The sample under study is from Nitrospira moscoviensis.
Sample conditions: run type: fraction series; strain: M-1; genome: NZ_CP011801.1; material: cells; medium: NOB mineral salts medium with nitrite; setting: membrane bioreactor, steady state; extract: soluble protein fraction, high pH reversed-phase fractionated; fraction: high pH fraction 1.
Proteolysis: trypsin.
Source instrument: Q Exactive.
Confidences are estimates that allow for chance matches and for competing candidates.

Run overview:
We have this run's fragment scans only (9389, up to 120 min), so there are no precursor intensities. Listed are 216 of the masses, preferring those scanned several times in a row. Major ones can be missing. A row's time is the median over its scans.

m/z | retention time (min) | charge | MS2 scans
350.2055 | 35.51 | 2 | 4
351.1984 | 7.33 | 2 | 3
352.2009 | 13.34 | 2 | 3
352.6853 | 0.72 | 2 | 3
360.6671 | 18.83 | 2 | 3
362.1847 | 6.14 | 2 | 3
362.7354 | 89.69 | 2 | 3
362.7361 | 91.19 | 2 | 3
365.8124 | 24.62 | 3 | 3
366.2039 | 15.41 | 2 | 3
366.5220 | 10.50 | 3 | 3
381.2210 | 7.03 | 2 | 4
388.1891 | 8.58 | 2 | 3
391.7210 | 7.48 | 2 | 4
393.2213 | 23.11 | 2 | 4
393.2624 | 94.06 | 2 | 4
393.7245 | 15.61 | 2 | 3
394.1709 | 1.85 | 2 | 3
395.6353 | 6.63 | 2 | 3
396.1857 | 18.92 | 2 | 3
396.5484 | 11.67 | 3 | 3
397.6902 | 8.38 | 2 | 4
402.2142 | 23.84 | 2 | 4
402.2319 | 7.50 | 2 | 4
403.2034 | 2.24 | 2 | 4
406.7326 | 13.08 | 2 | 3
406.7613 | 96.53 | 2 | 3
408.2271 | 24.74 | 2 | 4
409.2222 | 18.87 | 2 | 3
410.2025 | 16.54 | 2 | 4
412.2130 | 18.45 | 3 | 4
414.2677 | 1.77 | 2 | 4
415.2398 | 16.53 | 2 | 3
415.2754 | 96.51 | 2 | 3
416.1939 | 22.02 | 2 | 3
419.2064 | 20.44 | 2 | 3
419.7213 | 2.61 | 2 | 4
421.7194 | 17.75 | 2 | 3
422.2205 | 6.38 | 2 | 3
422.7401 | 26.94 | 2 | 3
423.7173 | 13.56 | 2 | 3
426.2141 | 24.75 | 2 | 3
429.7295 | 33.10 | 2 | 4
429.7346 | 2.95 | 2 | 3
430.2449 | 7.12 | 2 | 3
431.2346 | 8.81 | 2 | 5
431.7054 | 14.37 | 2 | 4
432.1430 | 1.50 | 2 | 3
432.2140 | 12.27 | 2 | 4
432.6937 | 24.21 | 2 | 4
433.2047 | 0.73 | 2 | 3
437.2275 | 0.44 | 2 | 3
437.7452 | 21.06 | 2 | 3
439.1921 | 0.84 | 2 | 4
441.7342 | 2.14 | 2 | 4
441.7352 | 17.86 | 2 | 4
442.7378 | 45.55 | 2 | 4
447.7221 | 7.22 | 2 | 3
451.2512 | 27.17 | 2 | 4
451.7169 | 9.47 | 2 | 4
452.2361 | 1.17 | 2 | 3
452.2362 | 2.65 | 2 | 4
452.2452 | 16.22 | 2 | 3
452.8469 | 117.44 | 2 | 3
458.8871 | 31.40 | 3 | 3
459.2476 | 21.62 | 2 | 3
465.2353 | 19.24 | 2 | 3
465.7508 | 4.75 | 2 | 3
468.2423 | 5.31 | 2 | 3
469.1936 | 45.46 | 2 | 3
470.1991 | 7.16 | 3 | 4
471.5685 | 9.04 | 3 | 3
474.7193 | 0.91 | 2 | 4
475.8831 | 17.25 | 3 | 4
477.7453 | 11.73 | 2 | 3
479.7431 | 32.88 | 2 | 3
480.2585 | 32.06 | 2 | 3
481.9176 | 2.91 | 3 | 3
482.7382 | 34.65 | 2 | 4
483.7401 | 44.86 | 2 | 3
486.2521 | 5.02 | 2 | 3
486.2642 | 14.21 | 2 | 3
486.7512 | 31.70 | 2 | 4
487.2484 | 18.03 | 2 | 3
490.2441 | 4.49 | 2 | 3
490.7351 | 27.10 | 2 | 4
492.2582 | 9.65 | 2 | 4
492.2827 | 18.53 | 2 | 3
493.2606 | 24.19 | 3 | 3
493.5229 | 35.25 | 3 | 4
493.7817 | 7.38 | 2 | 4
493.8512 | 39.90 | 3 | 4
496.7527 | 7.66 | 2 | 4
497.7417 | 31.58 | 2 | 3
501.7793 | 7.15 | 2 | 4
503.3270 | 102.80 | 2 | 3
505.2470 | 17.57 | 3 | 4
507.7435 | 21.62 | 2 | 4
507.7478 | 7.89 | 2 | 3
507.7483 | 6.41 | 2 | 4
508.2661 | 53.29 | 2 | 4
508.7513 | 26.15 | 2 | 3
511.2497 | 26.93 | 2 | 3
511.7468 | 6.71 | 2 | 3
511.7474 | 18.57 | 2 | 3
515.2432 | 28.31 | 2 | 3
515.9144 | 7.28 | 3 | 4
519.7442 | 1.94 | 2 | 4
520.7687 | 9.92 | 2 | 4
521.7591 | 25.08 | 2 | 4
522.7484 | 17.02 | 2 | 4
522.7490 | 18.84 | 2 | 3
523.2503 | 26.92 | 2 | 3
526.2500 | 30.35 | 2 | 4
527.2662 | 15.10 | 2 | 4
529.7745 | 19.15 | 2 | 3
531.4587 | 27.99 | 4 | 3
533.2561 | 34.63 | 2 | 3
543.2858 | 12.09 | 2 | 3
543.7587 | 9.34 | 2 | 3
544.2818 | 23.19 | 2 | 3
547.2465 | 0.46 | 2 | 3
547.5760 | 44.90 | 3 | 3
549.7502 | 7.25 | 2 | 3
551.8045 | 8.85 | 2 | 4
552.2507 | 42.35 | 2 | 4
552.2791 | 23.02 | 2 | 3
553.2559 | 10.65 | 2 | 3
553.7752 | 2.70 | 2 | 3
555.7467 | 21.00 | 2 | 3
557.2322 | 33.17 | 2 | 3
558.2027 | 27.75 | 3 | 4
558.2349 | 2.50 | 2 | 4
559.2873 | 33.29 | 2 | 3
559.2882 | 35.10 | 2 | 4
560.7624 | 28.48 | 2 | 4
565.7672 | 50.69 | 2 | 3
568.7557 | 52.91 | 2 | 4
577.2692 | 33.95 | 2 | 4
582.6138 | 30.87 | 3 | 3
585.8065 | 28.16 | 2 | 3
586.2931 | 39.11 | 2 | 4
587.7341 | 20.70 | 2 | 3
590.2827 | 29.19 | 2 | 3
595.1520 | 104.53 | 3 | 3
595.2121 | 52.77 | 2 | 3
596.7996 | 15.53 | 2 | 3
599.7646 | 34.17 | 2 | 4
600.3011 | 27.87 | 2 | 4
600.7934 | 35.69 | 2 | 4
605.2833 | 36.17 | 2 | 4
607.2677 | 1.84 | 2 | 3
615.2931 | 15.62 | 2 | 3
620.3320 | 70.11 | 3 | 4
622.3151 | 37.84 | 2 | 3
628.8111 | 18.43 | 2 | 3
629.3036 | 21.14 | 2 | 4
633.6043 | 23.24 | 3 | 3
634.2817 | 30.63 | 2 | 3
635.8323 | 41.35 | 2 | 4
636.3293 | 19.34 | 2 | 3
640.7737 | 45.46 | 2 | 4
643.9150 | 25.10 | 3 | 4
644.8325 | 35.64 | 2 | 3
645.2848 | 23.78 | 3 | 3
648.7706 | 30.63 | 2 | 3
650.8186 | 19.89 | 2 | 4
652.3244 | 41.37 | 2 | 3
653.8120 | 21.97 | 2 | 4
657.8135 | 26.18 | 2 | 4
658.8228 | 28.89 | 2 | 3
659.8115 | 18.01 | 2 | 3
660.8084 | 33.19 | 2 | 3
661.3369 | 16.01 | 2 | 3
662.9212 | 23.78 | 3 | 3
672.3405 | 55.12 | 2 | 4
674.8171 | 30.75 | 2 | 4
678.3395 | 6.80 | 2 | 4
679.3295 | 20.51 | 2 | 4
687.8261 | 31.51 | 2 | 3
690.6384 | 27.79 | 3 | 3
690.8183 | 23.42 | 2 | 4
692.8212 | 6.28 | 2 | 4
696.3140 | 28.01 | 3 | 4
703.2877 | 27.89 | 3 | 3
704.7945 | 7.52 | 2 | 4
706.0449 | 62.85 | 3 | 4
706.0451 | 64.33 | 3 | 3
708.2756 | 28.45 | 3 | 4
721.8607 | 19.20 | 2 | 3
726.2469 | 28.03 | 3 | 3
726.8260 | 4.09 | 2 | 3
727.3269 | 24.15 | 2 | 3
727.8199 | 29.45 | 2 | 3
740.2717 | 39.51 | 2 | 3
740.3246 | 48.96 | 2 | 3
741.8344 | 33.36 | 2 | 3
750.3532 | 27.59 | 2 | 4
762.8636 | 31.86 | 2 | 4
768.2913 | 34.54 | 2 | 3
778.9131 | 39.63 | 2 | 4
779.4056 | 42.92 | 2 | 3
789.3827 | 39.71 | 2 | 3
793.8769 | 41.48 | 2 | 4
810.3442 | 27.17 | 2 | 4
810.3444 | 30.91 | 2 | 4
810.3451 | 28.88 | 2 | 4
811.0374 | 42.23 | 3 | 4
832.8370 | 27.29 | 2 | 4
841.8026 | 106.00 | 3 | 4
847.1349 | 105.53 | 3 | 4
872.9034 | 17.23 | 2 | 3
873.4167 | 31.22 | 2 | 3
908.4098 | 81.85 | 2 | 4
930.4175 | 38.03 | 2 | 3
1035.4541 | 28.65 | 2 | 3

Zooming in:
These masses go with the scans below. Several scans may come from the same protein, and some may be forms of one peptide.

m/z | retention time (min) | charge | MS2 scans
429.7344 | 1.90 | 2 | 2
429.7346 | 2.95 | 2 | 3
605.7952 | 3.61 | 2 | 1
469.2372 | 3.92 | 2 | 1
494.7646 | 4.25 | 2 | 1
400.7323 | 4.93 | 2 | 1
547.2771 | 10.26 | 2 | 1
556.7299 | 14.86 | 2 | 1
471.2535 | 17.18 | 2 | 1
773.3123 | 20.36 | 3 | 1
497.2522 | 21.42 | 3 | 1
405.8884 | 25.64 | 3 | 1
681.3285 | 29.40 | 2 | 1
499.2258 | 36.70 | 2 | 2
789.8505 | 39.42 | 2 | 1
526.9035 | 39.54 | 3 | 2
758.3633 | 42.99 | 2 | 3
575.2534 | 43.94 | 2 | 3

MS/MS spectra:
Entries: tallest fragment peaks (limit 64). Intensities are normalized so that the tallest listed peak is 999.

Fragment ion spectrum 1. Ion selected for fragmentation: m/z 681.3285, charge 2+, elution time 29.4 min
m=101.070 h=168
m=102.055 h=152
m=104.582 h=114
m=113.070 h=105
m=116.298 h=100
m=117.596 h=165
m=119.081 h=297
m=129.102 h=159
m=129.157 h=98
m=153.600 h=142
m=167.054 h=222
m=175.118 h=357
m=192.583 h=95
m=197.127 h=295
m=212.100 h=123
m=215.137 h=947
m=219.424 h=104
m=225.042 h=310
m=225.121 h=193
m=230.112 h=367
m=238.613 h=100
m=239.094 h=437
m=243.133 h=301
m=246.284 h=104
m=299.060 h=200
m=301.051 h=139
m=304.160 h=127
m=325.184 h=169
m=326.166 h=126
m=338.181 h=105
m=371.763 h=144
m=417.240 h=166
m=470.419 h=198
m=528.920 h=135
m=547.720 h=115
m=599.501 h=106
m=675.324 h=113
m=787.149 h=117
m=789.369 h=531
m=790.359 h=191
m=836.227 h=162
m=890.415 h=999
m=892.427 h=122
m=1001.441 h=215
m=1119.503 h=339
Likeliest peptide: ELTQTNEELER - 0.99
Source protein: histidine kinase (NITMOv2_2703, A0A0K2GE31)
Explained peaks: Imm-Q at 101.070; a1 at 102.055; y1 at 175.118; internal TQ-H2O at 212.100; a2 at 215.137; b2-H2O at 225.121; internal TQ at 230.112; b2 at 243.133; y2 at 304.160; b3-H2O at 326.166; y3 at 417.240; y5 at 675.324; y6 at 789.369; y7 at 890.415; y8-NH3 at 1001.441

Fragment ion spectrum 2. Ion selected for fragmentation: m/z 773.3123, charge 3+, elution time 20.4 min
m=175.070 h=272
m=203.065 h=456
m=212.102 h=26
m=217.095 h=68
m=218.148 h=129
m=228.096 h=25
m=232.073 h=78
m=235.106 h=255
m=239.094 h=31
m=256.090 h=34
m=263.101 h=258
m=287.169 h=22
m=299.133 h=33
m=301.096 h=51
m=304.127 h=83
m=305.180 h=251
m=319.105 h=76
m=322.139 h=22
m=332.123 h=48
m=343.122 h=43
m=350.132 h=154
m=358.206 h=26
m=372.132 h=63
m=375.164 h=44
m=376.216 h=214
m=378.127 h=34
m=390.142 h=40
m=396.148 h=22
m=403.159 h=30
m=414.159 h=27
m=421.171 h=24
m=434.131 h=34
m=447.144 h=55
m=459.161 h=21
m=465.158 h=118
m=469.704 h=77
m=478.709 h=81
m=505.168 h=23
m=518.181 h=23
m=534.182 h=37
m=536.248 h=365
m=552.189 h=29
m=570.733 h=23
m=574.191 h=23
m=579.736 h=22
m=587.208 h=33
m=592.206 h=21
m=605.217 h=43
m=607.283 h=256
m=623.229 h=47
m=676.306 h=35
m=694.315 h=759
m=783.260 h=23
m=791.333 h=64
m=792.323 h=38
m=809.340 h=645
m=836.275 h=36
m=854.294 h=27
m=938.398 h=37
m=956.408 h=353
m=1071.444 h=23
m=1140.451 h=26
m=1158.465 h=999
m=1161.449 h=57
Likeliest peptide: not identified

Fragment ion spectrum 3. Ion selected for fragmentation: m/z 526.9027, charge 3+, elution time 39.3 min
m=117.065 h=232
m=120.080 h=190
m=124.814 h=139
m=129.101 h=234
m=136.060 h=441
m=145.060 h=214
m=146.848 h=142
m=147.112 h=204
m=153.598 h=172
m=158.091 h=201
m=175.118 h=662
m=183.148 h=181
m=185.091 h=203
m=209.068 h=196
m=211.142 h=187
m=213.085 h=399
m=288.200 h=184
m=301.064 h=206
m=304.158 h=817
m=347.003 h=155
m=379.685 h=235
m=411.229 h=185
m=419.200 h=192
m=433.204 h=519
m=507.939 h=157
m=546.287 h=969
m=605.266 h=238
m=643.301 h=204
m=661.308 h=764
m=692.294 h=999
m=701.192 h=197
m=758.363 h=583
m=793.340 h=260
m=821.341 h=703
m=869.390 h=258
Likeliest peptide: SGERFDEPDLEER - 0.99
Source protein: Elongation factor P (efp, A0A0K2GC09)
Explained peaks: a2 at 117.065; Imm-F at 120.080; b2 at 145.060; y1-NH3 at 158.091; y1 at 175.118; internal PD-CO at 185.091; internal PD at 213.085; y2 at 304.158; y6²⁺ at 379.685; internal RFD at 419.200; y3 at 433.204; y4 at 546.287; y5-H2O at 643.301; y5 at 661.308; b6 at 692.294; y6 at 758.363; a7 at 793.340; b7 at 821.341; y7-H2O at 869.390

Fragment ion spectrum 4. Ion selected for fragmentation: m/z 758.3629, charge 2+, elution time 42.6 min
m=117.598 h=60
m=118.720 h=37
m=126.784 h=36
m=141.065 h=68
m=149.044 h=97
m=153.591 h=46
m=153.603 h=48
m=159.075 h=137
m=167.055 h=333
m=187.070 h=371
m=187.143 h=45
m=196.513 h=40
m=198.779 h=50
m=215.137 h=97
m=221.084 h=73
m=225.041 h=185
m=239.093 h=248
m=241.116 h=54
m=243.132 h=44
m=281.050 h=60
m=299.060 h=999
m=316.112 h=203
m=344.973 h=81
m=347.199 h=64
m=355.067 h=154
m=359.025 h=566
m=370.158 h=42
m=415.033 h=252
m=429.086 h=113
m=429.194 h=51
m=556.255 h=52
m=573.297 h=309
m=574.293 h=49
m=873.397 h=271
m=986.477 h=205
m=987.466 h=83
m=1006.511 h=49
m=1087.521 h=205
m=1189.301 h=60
Likeliest peptide: GEELTLDGQPEATR - 0.99
Source protein: PhoH-like protein (ybeZ, A0A0K2GJL4)
Explained peaks: a2 at 159.075; b2 at 187.070; b3 at 316.112; y3 at 347.199; b4 at 429.194; y5 at 573.297; y8 at 873.397; y9 at 986.477; y10 at 1087.521

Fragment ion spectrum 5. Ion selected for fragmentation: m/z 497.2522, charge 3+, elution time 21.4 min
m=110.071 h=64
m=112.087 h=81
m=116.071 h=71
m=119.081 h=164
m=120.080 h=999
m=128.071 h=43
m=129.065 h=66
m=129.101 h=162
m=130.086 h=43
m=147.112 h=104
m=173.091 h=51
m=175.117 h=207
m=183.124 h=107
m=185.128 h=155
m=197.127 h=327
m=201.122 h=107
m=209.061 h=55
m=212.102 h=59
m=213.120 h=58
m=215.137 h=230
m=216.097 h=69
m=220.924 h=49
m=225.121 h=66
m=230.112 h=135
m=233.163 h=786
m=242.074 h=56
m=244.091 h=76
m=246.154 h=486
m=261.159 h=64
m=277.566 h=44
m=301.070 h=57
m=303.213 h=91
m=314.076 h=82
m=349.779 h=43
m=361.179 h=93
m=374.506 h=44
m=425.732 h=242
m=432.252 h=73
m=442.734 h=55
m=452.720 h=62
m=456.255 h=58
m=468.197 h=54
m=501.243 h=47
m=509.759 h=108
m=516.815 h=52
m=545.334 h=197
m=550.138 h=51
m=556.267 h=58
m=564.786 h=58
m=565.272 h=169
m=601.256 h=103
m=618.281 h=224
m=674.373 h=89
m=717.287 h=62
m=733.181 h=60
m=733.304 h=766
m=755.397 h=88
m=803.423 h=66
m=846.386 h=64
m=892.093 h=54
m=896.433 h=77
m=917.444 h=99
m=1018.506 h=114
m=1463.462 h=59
Against scan 1, the neutral mass is about 128.09 Da heavier. Moved by the same mass: scan 1's y1 to 303.213 (y2 here), y2 to 432.252 (y3 here), y3 to 545.334 (y4 here), y5 to 803.423 (y6 here), y6 to 917.444 (y7 here).
Likeliest peptide: ELTQTNEELERK - 0.99
Source protein: histidine kinase (NITMOv2_2703, A0A0K2GE31)
Explained peaks: Imm-R-NH3 at 112.087; y1-H2O at 129.101; y1-NH3 at 130.086; y1 at 147.112; a2 at 215.137; b2-H2O at 225.121; y2 at 303.213; y3 at 432.252; y8-NH3²⁺ at 501.243; y8²⁺ at 509.759; y4 at 545.334; b5-NH3 at 556.267; y9-H2O²⁺ at 564.786; y9-NH3²⁺ at 565.272; y5 at 674.373; y6 at 803.423; y7 at 917.444; y8 at 1018.506

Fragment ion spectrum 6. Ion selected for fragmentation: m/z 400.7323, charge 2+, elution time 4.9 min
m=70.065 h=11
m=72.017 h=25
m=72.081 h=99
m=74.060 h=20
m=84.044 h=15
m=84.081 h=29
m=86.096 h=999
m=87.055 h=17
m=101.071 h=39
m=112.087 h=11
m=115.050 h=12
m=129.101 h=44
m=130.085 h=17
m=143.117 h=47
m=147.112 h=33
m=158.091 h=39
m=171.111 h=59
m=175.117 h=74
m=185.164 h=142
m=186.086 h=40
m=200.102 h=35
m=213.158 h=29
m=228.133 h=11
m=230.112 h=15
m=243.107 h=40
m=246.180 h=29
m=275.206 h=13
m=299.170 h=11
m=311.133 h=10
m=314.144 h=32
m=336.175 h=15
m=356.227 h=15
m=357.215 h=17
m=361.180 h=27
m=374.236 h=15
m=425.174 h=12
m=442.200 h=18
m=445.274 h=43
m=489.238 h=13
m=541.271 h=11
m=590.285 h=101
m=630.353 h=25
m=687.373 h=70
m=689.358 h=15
Likeliest peptide: LGGQAQVK - 0.99
Source protein: histidine kinase (NITMOv2_2703, A0A0K2GE31)
Explained peaks: Imm-V at 72.081; Imm-Q-NH3 at 84.044; Imm-K-NH3 at 84.081; Imm-L/I at 86.096; internal GG-CO at 87.055; Imm-Q at 101.071; internal GG at 115.050; y1-H2O at 129.101; y1-NH3 at 130.085; a2 at 143.117; y1 at 147.112; internal GQ-CO at 158.091; b2 at 171.111; internal GQ at 186.086; internal QA at 200.102; b3 at 228.133; internal GGQ at 243.107; y2 at 246.180; internal AQV at 299.170; internal GGQA at 314.144; y3-H2O at 356.227; y3-NH3 at 357.215; y3 at 374.236; y4 at 445.274; y6 at 630.353; y7 at 687.373

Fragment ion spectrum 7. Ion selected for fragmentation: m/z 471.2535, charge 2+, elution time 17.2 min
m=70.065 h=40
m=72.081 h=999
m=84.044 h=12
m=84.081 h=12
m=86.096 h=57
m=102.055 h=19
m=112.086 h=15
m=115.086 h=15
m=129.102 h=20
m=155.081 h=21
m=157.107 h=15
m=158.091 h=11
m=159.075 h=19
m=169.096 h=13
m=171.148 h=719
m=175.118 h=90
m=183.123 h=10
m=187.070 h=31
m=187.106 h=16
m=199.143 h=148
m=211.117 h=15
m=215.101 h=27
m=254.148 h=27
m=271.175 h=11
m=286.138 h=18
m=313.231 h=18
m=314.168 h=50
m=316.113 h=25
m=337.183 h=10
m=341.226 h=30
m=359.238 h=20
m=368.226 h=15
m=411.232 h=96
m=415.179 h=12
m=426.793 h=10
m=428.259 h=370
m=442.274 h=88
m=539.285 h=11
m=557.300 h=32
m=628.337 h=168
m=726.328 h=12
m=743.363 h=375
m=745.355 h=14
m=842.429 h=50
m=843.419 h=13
Likeliest peptide: VVDAEPGVR - 0.99
Source protein: Elongation factor P (efp, A0A0K2GC09)
Explained peaks: Imm-P at 70.065; Imm-V at 72.081; Imm-E-H2O at 84.044; Imm-E at 102.055; Imm-R-NH3 at 112.086; internal PG at 155.081; y1-H2O at 157.107; y1-NH3 at 158.091; internal DA-CO at 159.075; a2 at 171.148; y1 at 175.118; internal DA at 187.070; internal VD-CO at 187.106; b2 at 199.143; internal VD at 215.101; internal PGV at 254.148; internal VDA at 286.138; b3 at 314.168; internal DAE at 316.113; y4-NH3 at 411.232; internal VDAE at 415.179; y4 at 428.259; y5-H2O at 539.285; y5 at 557.300; y6 at 628.337; y7 at 743.363; y8 at 842.429

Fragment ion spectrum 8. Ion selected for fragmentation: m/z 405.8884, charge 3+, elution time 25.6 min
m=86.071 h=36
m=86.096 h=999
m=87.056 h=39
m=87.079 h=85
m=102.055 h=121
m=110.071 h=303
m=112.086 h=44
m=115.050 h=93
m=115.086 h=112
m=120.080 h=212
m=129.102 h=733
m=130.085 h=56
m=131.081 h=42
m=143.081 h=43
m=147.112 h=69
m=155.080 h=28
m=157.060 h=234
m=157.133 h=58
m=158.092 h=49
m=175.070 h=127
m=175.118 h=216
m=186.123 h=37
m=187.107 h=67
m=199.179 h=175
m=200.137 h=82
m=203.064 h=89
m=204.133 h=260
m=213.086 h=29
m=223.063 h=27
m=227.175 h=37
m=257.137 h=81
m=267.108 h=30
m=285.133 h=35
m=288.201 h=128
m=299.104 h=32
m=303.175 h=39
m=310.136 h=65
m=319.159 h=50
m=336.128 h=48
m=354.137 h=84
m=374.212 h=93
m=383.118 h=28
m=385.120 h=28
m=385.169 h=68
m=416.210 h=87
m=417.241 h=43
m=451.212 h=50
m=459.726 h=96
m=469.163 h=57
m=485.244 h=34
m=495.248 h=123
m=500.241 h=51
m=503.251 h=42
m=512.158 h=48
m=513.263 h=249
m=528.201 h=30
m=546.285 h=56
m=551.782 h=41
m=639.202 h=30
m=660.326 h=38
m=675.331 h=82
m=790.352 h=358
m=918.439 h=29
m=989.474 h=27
Likeliest peptide: LLAKDEEELR - 0.99
Source protein: Putative Periplasmic chaperone Skp (NITMOv2_1689, A0A0K2GB62)
Explained peaks: Imm-L/I at 86.096; Imm-E at 102.055; Imm-R-NH3 at 112.086; y1-NH3 at 158.092; y1 at 175.118; a2 at 199.179; b2 at 227.175; y2 at 288.201; y3 at 417.241; y7-NH3²⁺ at 451.212; y7²⁺ at 459.726; y8²⁺ at 495.248; y4 at 546.285; y9²⁺ at 551.782; y5 at 675.331; y6 at 790.352; y7 at 918.439; y8 at 989.474

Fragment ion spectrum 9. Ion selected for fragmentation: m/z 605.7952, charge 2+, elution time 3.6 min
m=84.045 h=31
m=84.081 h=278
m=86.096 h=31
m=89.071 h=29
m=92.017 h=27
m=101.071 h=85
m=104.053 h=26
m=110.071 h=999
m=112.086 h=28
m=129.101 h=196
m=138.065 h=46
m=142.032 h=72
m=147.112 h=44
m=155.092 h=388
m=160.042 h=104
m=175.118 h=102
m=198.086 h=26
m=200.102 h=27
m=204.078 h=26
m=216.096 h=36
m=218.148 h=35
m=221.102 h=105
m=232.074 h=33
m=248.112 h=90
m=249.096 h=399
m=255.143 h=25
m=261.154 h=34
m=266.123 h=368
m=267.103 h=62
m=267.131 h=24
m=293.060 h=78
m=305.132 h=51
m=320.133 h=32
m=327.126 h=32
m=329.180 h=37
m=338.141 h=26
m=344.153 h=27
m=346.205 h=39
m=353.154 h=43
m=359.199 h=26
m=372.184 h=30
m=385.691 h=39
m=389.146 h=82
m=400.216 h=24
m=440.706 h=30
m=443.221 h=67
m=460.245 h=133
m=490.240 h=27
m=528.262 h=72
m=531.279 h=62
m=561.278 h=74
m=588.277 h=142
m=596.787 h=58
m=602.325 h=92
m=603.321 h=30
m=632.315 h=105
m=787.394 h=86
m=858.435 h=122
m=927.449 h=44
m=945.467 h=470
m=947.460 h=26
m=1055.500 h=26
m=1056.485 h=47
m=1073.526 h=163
Likeliest peptide: HQSAGQAAPTSR - 0.99
Source protein: PhoH-like protein (ybeZ, A0A0K2GJL4)
Explained peaks: Imm-Q-NH3 at 84.045; Imm-Q at 101.071; Imm-H at 110.071; Imm-R-NH3 at 112.086; y1 at 175.118; internal QS-H2O at 198.086; internal QA at 200.102; internal QS at 216.096; b2-H2O at 248.112; b2-NH3 at 249.096; b2 at 266.123; internal QSAG at 344.153; b3 at 353.154; y8-NH3²⁺ at 385.691; y4-NH3 at 443.221; y4 at 460.245; y11-H2O²⁺ at 528.262; y5 at 531.279; precursor-H2O²⁺ at 596.787; y6 at 602.325; y8 at 787.394; y9 at 858.435; y10-H2O at 927.449; y10 at 945.467; y11 at 1073.526

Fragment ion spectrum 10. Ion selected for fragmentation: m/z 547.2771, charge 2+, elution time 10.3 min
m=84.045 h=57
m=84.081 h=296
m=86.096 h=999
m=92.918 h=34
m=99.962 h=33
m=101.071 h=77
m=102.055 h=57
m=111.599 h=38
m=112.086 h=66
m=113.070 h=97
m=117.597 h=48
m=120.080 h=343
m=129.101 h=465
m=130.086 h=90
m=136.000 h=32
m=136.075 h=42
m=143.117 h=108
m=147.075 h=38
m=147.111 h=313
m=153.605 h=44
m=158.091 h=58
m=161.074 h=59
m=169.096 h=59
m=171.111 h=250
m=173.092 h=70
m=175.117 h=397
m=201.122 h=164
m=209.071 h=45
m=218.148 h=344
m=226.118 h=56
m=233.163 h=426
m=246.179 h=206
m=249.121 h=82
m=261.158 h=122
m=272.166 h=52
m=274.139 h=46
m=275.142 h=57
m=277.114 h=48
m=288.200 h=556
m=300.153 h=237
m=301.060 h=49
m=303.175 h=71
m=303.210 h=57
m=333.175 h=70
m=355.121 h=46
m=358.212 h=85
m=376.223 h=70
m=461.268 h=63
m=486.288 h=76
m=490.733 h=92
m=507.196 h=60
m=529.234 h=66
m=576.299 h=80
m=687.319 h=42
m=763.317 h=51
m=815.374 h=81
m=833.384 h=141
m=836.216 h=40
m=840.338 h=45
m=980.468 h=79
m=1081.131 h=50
Likeliest peptide: IFEQDKDAK - 0.99
Source protein: ATP-dependent Clp protease ATP-binding subunit ClpX (clpX, A0A0K2G6R0)
Explained peaks: Imm-E-H2O at 84.045; Imm-K-NH3 at 84.081; Imm-L/I at 86.096; Imm-Q at 101.071; Imm-E at 102.055; Imm-F at 120.080; y1-H2O at 129.101; y1-NH3 at 130.086; y1 at 147.111; y2-NH3 at 201.122; y2 at 218.148; a2 at 233.163; internal FE-CO at 249.121; b2 at 261.158; internal FE at 277.114; y3 at 333.175; y4 at 461.268; y8²⁺ at 490.733; y5 at 576.299; y6-NH3 at 687.319; y7-H2O at 815.374; y7 at 833.384; y8 at 980.468

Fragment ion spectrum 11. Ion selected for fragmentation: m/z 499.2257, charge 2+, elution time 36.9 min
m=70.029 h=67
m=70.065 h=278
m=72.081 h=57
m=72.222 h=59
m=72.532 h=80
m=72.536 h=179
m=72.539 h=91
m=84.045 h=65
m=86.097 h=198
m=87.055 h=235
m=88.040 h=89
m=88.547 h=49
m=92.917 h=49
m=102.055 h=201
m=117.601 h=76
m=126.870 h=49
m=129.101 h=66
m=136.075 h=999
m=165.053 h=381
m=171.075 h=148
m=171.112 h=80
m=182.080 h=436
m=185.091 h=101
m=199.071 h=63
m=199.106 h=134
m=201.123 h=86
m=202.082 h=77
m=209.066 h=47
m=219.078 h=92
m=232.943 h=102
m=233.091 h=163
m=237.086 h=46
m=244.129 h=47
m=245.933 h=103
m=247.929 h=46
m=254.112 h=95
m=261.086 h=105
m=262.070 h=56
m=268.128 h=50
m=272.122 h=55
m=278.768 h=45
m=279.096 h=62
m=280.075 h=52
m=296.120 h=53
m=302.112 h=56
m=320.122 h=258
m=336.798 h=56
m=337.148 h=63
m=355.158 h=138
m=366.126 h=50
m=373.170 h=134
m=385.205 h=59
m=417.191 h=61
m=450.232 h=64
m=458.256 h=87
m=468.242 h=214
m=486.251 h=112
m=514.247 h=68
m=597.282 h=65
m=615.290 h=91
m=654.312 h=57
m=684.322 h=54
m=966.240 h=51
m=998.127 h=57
Likeliest peptide: TPSSLESNY - 0.99
Source protein: HD/PDEase domain-containing protein (NITMOv2_3545, A0A0K2GH56)
Explained peaks: Imm-P at 70.065; Imm-E-H2O at 84.045; Imm-L/I at 86.097; Imm-N at 87.055; Imm-E at 102.055; Imm-Y at 136.075; a2 at 171.112; y1 at 182.080; internal PS at 185.091; b2 at 199.106; internal SL at 201.123; internal SN at 202.082; internal PSS-H2O at 254.112; b3-H2O at 268.128; internal PSS at 272.122; y2-NH3 at 279.096; y2 at 296.120; b4-H2O at 355.158; y3-NH3 at 366.126; b4 at 373.170; internal PSSL at 385.205; internal SSLE at 417.191; a5 at 458.256; b5-H2O at 468.242; b5 at 486.251; internal PSSLE at 514.247; b6-H2O at 597.282; b6 at 615.290; b7-H2O at 684.322

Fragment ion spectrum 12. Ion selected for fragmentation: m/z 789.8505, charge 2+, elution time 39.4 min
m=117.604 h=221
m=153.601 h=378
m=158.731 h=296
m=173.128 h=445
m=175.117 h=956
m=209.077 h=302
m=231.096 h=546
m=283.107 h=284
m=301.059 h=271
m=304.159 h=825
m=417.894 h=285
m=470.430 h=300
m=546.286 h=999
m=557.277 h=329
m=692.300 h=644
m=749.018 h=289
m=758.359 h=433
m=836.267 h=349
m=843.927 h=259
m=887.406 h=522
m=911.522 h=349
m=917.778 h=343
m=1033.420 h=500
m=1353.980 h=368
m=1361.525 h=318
The same neutral mass as scan 3, in a different charge state and at about the same time. The peaks in common include that scan's b6, y1, y2, y4 and y6.
Likeliest peptide: SGERFDEPDLEER - 0.90
Source protein: Elongation factor P (efp, A0A0K2GC09)
Explained peaks: y1 at 175.117; y2 at 304.159; y4 at 546.286; b6 at 692.300; y6 at 758.359; y7 at 887.406; b9 at 1033.420

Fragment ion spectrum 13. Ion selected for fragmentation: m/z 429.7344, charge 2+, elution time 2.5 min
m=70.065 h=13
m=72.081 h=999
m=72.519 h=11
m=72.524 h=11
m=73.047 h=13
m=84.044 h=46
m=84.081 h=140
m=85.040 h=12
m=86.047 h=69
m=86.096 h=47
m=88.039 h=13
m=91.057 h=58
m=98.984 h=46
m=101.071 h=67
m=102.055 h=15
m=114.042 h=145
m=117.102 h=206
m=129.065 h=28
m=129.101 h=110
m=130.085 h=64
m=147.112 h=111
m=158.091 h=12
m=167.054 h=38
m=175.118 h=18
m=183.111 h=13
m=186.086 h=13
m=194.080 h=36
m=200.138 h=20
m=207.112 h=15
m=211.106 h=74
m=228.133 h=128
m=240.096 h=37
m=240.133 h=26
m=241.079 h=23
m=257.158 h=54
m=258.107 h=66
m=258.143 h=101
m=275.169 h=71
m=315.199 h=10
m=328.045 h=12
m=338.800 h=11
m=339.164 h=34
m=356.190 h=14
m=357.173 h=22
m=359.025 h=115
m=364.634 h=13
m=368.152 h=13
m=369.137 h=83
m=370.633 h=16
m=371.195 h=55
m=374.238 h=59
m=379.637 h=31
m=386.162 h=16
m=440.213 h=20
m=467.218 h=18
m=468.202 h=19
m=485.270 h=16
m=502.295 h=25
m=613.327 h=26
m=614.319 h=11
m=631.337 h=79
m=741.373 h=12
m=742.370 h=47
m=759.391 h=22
Likeliest peptide: VQEQVQK - 0.99
Source protein: AsmA domain-containing protein (NITMOv2_0201, A0A0K2G6P0)
Explained peaks: Imm-V at 72.081; Imm-E-H2O at 84.044; Imm-K-NH3 at 84.081; Imm-Q at 101.071; Imm-E at 102.055; y1-H2O at 129.101; y1-NH3 at 130.085; y1 at 147.112; a2 at 200.138; b2-NH3 at 211.106; b2 at 228.133; internal QE-H2O at 240.096; y2-H2O at 257.158; internal QE at 258.107; y2-NH3 at 258.143; y2 at 275.169; b3-H2O at 339.164; internal QVQ at 356.190; b3 at 357.173; internal QEQ-H2O at 368.152; y6-H2O²⁺ at 371.195; y3 at 374.238; internal QEQ at 386.162; b4-H2O at 467.218; b4-NH3 at 468.202; y4-NH3 at 485.270; y4 at 502.295; y5-H2O at 613.327; y5 at 631.337; y6-NH3 at 742.370; y6 at 759.391

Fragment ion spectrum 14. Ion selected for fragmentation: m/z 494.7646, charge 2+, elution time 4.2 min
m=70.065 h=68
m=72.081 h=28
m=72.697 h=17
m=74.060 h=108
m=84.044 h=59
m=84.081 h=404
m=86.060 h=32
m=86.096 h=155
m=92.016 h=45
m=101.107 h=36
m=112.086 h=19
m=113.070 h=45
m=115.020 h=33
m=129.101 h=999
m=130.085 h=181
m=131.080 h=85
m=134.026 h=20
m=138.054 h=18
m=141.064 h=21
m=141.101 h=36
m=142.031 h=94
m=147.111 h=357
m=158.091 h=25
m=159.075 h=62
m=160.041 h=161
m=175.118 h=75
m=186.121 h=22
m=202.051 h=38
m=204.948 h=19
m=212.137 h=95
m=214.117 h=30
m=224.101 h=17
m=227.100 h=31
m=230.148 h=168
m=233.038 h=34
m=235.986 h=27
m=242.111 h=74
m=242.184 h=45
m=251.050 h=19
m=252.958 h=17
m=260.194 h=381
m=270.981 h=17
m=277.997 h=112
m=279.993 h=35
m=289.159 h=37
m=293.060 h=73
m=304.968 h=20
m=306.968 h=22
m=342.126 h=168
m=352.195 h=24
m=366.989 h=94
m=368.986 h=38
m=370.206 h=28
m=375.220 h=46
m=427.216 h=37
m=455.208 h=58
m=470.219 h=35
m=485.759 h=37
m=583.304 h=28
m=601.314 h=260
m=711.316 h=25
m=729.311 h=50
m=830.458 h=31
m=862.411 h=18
Likeliest peptide: GTTKPEDLK - 0.99
Source protein: AsmA domain-containing protein (NITMOv2_0201, A0A0K2G6P0)
Explained peaks: Imm-P at 70.065; Imm-T at 74.060; Imm-E-H2O at 84.044; Imm-K-NH3 at 84.081; Imm-L/I at 86.096; Imm-K at 101.107; y1-H2O at 129.101; y1-NH3 at 130.085; a2 at 131.080; b2-H2O at 141.064; y1 at 147.111; b2 at 159.075; b3-H2O at 242.111; y2-H2O at 242.184; y2 at 260.194; internal PED at 342.126; b4-H2O at 370.206; y3 at 375.220; internal PEDL at 455.208; internal KPED at 470.219; precursor-H2O²⁺ at 485.759; y5-H2O at 583.304; y5 at 601.314; y7 at 830.458

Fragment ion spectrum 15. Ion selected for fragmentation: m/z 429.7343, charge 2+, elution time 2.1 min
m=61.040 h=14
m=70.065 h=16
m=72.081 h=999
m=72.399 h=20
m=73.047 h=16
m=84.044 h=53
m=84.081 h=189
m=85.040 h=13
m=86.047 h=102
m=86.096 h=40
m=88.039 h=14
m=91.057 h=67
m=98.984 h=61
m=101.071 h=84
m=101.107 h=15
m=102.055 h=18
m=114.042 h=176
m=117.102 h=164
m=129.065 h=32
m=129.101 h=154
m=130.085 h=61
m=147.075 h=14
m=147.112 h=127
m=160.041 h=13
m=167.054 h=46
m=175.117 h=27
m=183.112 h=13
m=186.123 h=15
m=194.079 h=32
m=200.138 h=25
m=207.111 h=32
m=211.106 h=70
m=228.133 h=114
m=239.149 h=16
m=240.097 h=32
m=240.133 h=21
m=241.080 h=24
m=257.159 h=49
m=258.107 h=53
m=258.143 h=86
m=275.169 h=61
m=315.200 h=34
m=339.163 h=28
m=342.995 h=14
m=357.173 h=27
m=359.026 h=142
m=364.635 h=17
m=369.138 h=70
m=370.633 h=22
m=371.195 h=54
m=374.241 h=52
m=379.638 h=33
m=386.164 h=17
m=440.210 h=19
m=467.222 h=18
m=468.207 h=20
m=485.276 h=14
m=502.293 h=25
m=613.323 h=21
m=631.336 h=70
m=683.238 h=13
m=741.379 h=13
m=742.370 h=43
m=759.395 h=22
Same precursor as scan 13 and at about the same time. Shared peaks include that scan's b2, b3, y1, y2, y3, y4, y5 and y6.
Likeliest peptide: VQEQVQK - 0.99
Source protein: AsmA domain-containing protein (NITMOv2_0201, A0A0K2G6P0)
Explained peaks: Imm-V at 72.081; Imm-E-H2O at 84.044; Imm-K-NH3 at 84.081; Imm-Q at 101.071; Imm-K at 101.107; Imm-E at 102.055; y1-H2O at 129.101; y1-NH3 at 130.085; y1 at 147.112; a2 at 200.138; b2-NH3 at 211.106; b2 at 228.133; internal QE-H2O at 240.097; y2-H2O at 257.159; internal QE at 258.107; y2-NH3 at 258.143; y2 at 275.169; b3-H2O at 339.163; b3 at 357.173; y6-H2O²⁺ at 371.195; y3 at 374.241; internal QEQ at 386.164; b4-H2O at 467.222; b4-NH3 at 468.207; y4 at 502.293; y5-H2O at 613.323; y5 at 631.336; y6-H2O at 741.379; y6-NH3 at 742.370; y6 at 759.395

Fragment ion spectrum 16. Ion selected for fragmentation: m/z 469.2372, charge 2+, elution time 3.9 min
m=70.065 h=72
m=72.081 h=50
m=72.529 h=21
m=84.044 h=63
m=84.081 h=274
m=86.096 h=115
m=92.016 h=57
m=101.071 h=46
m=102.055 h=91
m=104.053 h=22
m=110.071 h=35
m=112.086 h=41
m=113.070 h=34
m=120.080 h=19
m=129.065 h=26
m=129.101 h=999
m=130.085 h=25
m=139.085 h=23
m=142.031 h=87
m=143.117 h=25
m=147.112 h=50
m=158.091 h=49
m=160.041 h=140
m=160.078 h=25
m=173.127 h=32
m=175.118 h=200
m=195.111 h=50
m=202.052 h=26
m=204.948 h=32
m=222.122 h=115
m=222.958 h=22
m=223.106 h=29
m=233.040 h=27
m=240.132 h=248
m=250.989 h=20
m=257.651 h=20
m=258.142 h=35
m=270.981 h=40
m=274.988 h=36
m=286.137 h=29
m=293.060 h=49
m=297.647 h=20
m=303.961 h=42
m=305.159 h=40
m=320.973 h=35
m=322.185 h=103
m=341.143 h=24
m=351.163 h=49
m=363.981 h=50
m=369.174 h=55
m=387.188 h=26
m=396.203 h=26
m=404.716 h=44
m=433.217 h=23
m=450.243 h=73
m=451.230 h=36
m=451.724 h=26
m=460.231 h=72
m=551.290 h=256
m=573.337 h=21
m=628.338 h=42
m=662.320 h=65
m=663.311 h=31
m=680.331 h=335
Likeliest peptide: EKETQFR - 0.99
Source protein: Putative Periplasmic chaperone Skp (NITMOv2_1689, A0A0K2GB62)
Explained peaks: Imm-E-H2O at 84.044; Imm-K-NH3 at 84.081; Imm-Q at 101.071; a1 at 102.055; Imm-R-NH3 at 112.086; Imm-F at 120.080; y1-NH3 at 158.091; y1 at 175.118; b2-H2O at 240.132; b2 at 258.142; y2-NH3 at 305.159; y2 at 322.185; b3-H2O at 369.174; b3 at 387.188; y6-NH3²⁺ at 396.203; y6²⁺ at 404.716; y3-NH3 at 433.217; y3 at 450.243; precursor-H2O²⁺ at 460.231; y4 at 551.290; y5-H2O at 662.320; y5-NH3 at 663.311; y5 at 680.331

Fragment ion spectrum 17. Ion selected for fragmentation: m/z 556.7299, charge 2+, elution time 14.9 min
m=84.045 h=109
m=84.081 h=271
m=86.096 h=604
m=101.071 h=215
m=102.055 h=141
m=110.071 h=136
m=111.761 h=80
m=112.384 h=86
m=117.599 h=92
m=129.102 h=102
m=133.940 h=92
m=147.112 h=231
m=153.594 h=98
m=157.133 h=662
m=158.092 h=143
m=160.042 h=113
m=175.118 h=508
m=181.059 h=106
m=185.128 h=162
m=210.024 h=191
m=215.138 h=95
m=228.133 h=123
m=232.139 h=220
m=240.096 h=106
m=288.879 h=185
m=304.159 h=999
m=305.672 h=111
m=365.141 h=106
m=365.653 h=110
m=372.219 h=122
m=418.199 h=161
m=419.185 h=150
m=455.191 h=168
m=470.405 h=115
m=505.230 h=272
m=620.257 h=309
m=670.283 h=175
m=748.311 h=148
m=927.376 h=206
Likeliest peptide: no peptide assigned

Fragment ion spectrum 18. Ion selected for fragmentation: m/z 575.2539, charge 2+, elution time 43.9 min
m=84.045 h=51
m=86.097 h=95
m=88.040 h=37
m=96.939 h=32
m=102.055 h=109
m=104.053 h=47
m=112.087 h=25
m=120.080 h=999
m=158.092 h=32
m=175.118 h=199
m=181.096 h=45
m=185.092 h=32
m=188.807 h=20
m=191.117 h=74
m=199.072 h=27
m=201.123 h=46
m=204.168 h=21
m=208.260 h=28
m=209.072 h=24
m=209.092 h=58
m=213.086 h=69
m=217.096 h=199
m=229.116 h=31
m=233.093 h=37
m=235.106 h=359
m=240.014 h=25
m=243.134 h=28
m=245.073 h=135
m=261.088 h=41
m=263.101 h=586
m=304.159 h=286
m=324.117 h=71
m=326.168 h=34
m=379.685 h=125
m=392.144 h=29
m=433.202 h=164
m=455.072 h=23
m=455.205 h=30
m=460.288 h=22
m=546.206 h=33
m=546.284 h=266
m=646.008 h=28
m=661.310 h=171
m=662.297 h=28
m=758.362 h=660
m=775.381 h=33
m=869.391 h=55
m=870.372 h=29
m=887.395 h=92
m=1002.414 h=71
Compared with scan 3, the neutral mass is about 429.19 Da lighter. The peaks in common include that scan's y1, y2, y3, y4, y5, y6 and y6²⁺. Moved by the same mass: that scan's b6 to 263.101 (b2 here), b7 to 392.144 (b3 here).
Likeliest peptide: FDEPDLEER - 0.99
Source protein: Elongation factor P (efp, A0A0K2GC09)
Explained peaks: Imm-E-H2O at 84.045; Imm-L/I at 86.097; Imm-D at 88.040; Imm-E at 102.055; Imm-R-NH3 at 112.087; Imm-F at 120.080; y1-NH3 at 158.092; y1 at 175.118; internal PD-CO at 185.092; internal DL-CO at 201.123; internal PD at 213.086; internal DL at 229.116; a2 at 235.106; internal LE at 243.134; internal DE at 245.073; b2 at 263.101; y2 at 304.159; internal PDL at 326.168; y6²⁺ at 379.685; b3 at 392.144; y3 at 433.202; y4 at 546.284; y5 at 661.310; y6 at 758.362; y7-H2O at 869.391; y7-NH3 at 870.372

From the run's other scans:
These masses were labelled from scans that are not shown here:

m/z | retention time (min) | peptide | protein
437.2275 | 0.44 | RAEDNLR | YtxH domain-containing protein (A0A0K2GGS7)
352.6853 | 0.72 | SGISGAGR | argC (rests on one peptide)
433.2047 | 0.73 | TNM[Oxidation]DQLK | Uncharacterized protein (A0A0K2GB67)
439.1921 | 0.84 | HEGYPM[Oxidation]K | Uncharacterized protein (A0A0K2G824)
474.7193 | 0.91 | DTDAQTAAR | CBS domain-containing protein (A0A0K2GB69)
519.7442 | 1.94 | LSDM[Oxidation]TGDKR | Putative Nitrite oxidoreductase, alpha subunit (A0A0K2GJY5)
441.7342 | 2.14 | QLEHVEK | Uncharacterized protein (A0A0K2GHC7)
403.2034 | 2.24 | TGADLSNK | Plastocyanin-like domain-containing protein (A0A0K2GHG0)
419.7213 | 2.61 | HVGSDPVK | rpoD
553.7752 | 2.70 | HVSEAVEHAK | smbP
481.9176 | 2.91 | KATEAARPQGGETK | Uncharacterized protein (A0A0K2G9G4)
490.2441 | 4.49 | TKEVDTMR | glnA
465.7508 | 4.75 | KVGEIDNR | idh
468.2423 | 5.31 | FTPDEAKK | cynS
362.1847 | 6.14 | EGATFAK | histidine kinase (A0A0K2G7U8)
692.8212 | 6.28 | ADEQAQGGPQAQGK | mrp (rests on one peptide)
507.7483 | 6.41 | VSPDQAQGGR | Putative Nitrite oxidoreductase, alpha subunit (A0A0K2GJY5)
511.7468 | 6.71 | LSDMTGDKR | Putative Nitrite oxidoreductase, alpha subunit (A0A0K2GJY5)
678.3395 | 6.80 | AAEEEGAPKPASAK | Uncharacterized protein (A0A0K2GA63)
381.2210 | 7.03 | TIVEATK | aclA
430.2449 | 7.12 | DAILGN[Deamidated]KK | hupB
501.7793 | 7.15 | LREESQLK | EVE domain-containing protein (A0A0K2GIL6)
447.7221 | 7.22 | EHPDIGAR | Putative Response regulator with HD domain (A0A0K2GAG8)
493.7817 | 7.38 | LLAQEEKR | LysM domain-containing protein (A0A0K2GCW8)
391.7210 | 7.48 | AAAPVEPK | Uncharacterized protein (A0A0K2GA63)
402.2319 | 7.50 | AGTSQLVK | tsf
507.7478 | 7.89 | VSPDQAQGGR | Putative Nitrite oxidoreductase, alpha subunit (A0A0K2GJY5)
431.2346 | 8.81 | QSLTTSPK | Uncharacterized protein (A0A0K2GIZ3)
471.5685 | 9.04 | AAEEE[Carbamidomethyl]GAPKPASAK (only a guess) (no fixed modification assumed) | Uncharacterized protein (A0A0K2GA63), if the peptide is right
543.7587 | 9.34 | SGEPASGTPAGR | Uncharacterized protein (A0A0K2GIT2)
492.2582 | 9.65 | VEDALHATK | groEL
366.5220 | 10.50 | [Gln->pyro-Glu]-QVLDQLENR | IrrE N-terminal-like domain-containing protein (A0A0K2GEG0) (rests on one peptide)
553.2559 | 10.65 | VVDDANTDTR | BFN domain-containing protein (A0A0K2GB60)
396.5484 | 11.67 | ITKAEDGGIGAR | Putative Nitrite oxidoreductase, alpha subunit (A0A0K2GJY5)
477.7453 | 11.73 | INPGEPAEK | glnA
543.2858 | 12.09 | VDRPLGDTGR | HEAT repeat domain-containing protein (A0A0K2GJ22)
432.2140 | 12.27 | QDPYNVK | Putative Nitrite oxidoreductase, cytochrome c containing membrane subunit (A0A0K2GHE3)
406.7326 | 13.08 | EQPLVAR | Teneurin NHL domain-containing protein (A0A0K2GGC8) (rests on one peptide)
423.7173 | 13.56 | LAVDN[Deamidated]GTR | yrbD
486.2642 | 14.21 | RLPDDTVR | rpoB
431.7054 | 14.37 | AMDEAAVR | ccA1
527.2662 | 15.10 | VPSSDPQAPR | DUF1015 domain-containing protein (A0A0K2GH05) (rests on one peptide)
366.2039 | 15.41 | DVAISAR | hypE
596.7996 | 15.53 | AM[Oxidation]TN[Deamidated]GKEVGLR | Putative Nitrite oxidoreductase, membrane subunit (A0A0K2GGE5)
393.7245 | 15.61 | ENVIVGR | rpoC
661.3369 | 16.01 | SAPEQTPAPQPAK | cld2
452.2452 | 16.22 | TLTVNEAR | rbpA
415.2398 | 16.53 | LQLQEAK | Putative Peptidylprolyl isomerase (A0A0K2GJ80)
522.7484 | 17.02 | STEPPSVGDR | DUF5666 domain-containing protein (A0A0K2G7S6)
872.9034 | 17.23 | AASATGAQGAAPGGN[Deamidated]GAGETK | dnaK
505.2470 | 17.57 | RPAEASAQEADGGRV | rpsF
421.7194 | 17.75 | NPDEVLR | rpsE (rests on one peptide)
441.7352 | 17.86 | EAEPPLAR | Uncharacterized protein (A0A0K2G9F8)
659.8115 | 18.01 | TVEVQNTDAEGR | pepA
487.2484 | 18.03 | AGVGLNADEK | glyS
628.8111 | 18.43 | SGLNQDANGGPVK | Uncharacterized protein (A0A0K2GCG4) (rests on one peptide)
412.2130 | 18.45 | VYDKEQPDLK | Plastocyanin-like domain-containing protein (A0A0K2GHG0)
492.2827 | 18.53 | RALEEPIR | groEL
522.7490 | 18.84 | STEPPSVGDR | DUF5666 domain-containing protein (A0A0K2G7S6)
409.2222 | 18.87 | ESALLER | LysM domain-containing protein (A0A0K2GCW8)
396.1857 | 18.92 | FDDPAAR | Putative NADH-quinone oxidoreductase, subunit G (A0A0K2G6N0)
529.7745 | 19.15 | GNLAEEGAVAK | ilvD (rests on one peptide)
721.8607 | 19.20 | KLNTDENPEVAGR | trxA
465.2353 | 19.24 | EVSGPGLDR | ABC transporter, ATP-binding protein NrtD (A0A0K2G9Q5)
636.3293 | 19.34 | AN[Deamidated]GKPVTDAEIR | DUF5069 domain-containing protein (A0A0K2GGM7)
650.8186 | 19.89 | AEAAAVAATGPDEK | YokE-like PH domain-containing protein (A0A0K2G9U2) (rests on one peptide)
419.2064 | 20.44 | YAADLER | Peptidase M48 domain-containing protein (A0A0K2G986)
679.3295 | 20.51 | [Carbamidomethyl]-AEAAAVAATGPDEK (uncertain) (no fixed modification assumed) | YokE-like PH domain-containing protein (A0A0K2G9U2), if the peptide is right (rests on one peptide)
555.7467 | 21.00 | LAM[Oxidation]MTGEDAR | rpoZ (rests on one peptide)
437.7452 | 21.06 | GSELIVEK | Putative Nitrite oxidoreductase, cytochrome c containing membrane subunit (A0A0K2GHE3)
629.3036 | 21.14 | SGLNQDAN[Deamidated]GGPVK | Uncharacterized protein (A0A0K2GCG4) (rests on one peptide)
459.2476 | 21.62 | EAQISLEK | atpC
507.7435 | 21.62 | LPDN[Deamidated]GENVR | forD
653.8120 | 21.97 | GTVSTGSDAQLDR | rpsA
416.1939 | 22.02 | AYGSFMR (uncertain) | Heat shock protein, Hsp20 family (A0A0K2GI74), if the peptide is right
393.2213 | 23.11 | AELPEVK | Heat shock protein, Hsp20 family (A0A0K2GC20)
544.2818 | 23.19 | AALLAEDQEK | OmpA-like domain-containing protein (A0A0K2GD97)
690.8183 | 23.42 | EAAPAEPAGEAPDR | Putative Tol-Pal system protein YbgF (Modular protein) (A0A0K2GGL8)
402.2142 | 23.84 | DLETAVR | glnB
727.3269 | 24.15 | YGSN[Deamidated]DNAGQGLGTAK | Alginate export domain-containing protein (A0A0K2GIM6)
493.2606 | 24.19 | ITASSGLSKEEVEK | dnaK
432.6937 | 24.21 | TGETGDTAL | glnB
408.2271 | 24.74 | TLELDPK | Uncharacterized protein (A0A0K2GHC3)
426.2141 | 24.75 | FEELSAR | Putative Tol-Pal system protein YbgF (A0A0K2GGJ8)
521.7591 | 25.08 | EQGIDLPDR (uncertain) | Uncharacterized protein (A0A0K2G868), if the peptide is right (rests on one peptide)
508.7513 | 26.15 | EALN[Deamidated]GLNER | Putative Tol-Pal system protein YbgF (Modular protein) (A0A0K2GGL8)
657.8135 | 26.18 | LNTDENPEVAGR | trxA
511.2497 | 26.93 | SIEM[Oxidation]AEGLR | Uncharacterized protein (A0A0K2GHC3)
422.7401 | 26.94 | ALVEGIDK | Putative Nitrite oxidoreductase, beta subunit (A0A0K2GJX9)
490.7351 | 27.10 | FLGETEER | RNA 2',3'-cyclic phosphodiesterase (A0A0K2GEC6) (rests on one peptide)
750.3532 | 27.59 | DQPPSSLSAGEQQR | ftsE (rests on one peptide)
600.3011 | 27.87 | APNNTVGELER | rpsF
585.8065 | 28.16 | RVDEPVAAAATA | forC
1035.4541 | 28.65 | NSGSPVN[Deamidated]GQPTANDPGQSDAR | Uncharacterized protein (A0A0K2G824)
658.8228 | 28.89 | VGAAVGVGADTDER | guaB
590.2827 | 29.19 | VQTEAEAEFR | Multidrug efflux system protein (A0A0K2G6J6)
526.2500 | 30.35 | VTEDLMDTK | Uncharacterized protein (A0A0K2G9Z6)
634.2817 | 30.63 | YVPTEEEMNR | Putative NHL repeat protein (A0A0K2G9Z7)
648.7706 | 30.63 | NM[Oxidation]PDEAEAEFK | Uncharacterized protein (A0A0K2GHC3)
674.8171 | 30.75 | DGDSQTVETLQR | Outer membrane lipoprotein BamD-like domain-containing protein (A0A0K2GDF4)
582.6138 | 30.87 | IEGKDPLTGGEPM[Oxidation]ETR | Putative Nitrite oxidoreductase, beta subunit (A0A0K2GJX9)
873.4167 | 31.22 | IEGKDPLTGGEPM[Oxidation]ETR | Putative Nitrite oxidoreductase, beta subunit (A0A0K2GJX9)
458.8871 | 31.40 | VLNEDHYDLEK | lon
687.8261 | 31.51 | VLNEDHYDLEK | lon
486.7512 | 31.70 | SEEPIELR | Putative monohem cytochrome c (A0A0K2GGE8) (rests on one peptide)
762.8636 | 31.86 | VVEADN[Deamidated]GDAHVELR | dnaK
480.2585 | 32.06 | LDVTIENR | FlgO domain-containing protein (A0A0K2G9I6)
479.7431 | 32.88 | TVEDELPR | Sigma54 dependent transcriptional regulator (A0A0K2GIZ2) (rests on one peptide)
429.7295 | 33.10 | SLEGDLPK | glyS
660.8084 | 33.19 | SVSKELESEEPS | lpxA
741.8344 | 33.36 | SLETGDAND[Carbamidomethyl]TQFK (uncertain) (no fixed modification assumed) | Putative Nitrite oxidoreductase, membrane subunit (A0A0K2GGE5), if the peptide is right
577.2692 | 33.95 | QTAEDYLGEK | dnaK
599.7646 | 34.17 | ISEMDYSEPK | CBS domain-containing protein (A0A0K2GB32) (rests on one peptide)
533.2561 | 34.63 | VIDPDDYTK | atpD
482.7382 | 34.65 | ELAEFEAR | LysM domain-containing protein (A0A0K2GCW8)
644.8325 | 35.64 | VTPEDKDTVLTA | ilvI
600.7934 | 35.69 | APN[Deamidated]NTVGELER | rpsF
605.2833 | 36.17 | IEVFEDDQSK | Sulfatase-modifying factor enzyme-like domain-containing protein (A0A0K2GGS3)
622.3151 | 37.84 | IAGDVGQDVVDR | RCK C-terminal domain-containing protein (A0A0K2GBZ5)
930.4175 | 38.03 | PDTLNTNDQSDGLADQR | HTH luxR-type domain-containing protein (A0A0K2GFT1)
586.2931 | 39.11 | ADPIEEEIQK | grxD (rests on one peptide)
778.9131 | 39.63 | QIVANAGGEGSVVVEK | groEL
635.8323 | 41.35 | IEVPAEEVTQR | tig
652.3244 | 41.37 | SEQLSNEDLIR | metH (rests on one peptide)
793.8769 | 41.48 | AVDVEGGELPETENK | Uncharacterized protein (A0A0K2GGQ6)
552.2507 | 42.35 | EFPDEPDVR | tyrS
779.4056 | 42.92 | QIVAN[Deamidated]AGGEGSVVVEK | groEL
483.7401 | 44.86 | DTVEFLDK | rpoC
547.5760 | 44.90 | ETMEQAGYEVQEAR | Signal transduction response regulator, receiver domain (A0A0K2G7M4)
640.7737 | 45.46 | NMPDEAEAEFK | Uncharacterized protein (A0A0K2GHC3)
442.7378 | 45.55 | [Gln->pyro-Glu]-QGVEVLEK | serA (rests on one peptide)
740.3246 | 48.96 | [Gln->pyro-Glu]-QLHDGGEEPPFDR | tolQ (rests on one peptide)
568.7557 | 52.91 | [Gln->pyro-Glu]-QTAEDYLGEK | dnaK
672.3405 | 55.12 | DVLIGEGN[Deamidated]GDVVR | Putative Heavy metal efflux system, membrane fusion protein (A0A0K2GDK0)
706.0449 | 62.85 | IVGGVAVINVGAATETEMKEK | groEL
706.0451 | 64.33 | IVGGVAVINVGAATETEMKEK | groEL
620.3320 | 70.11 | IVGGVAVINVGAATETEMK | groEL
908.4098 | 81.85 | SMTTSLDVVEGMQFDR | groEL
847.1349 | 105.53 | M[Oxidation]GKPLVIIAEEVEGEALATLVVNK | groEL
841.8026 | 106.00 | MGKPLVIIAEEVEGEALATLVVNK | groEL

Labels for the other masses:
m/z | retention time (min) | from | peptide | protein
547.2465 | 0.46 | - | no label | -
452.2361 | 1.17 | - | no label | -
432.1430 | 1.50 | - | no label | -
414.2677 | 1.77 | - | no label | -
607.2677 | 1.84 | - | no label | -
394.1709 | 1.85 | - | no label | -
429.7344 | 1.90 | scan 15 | VQEQVQK | AsmA domain-containing protein (A0A0K2G6P0)
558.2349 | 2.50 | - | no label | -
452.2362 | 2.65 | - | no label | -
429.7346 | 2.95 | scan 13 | VQEQVQK | AsmA domain-containing protein (A0A0K2G6P0)
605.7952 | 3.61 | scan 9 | HQSAGQAAPTSR | ybeZ
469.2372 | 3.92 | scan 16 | EKETQFR | Putative Periplasmic chaperone Skp (A0A0K2GB62)
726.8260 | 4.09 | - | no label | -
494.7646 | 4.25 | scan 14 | GTTKPEDLK | AsmA domain-containing protein (A0A0K2G6P0)
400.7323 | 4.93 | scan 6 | LGGQAQVK | histidine kinase (A0A0K2GE31)
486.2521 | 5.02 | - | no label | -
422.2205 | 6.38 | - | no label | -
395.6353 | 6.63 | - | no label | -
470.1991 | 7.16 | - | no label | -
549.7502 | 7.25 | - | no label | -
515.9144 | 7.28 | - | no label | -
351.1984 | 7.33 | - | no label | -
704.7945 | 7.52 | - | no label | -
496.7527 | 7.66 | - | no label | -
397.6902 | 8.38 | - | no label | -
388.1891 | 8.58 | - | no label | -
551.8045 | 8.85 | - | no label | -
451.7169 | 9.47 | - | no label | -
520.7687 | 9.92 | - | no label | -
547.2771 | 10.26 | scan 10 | IFEQDKDAK | clpX
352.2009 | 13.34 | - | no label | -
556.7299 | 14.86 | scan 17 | no label | -
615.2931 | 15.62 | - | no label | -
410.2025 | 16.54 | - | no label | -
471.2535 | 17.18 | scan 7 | VVDAEPGVR | efp
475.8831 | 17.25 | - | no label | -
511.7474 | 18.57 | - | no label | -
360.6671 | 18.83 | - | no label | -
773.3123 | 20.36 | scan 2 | no label | -
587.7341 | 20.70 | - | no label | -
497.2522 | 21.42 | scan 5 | ELTQTNEELERK | histidine kinase (A0A0K2GE31)
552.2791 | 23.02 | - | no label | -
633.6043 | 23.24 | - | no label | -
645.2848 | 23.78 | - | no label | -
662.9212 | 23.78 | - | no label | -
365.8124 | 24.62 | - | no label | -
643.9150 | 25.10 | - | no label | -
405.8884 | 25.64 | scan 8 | LLAKDEEELR | Putative Periplasmic chaperone Skp (A0A0K2GB62)
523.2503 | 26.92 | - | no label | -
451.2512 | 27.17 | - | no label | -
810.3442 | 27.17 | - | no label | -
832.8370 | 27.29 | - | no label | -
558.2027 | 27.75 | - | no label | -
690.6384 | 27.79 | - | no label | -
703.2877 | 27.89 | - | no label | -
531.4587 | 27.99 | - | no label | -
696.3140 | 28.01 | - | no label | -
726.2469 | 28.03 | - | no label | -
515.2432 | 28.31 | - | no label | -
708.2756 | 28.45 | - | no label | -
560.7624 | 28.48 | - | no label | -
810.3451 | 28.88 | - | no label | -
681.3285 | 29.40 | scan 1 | ELTQTNEELER | histidine kinase (A0A0K2GE31)
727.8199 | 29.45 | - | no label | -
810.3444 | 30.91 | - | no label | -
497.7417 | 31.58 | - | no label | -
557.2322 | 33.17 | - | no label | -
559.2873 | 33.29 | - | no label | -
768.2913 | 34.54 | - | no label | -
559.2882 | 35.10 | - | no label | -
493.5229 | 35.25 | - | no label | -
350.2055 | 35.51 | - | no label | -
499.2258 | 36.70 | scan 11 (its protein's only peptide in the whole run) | TPSSLESNY | HD/PDEase domain-containing protein (A0A0K2GH56) (rests on one peptide)
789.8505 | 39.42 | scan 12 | SGERFDEPDLEER | efp
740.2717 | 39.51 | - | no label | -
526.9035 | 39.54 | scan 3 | SGERFDEPDLEER | efp
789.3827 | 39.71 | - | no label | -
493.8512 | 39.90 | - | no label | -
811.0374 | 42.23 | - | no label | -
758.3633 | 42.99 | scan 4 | GEELTLDGQPEATR | ybeZ
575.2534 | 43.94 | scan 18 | FDEPDLEER | efp
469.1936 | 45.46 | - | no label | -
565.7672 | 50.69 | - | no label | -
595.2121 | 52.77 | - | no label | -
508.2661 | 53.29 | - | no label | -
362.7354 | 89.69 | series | likely a PEG-type polymer or detergent, one of a series with steps of C2H4O | -
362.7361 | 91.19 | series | likely a PEG-type polymer or detergent, one of a series with steps of C2H4O | -
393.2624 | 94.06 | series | likely a PEG-type polymer or detergent, one of a series with steps of C2H4O | -
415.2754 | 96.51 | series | likely a PEG-type polymer or detergent, one of a series with steps of C2H4O | -
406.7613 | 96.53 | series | likely a PEG-type polymer or detergent, one of a series with steps of C2H4O | -
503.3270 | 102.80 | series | likely a PEG-type polymer or detergent, one of a series with steps of C2H4O | -
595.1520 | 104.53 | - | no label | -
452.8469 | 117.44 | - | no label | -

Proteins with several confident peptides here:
- Scans 1, 5 and 6: 3 peptides of histidine kinase (NITMOv2_2703, A0A0K2GE31). These scans cover residues 191-198 and 1376-1387 of its 2099 residues.
- Scans 3, 7, 12 and 18: 3 peptides of Elongation factor P (efp, A0A0K2GC09). These scans cover residues 56-68 and 133-141 of its 186 residues.
- Scans 4 and 9: 2 peptides of PhoH-like protein (ybeZ, A0A0K2GJL4). These scans cover residues 45-58 and 319-330 of its 359 residues.
- Scans 8 and 16: 2 peptides of Putative Periplasmic chaperone Skp (NITMOv2_1689, A0A0K2GB62). These scans cover residues 65-74 and 94-100 of its 182 residues.
- Scans 13, 14 and 15: 2 peptides of AsmA domain-containing protein (NITMOv2_0201, A0A0K2G6P0). These scans cover residues 510-516 and 528-536 of its 549 residues.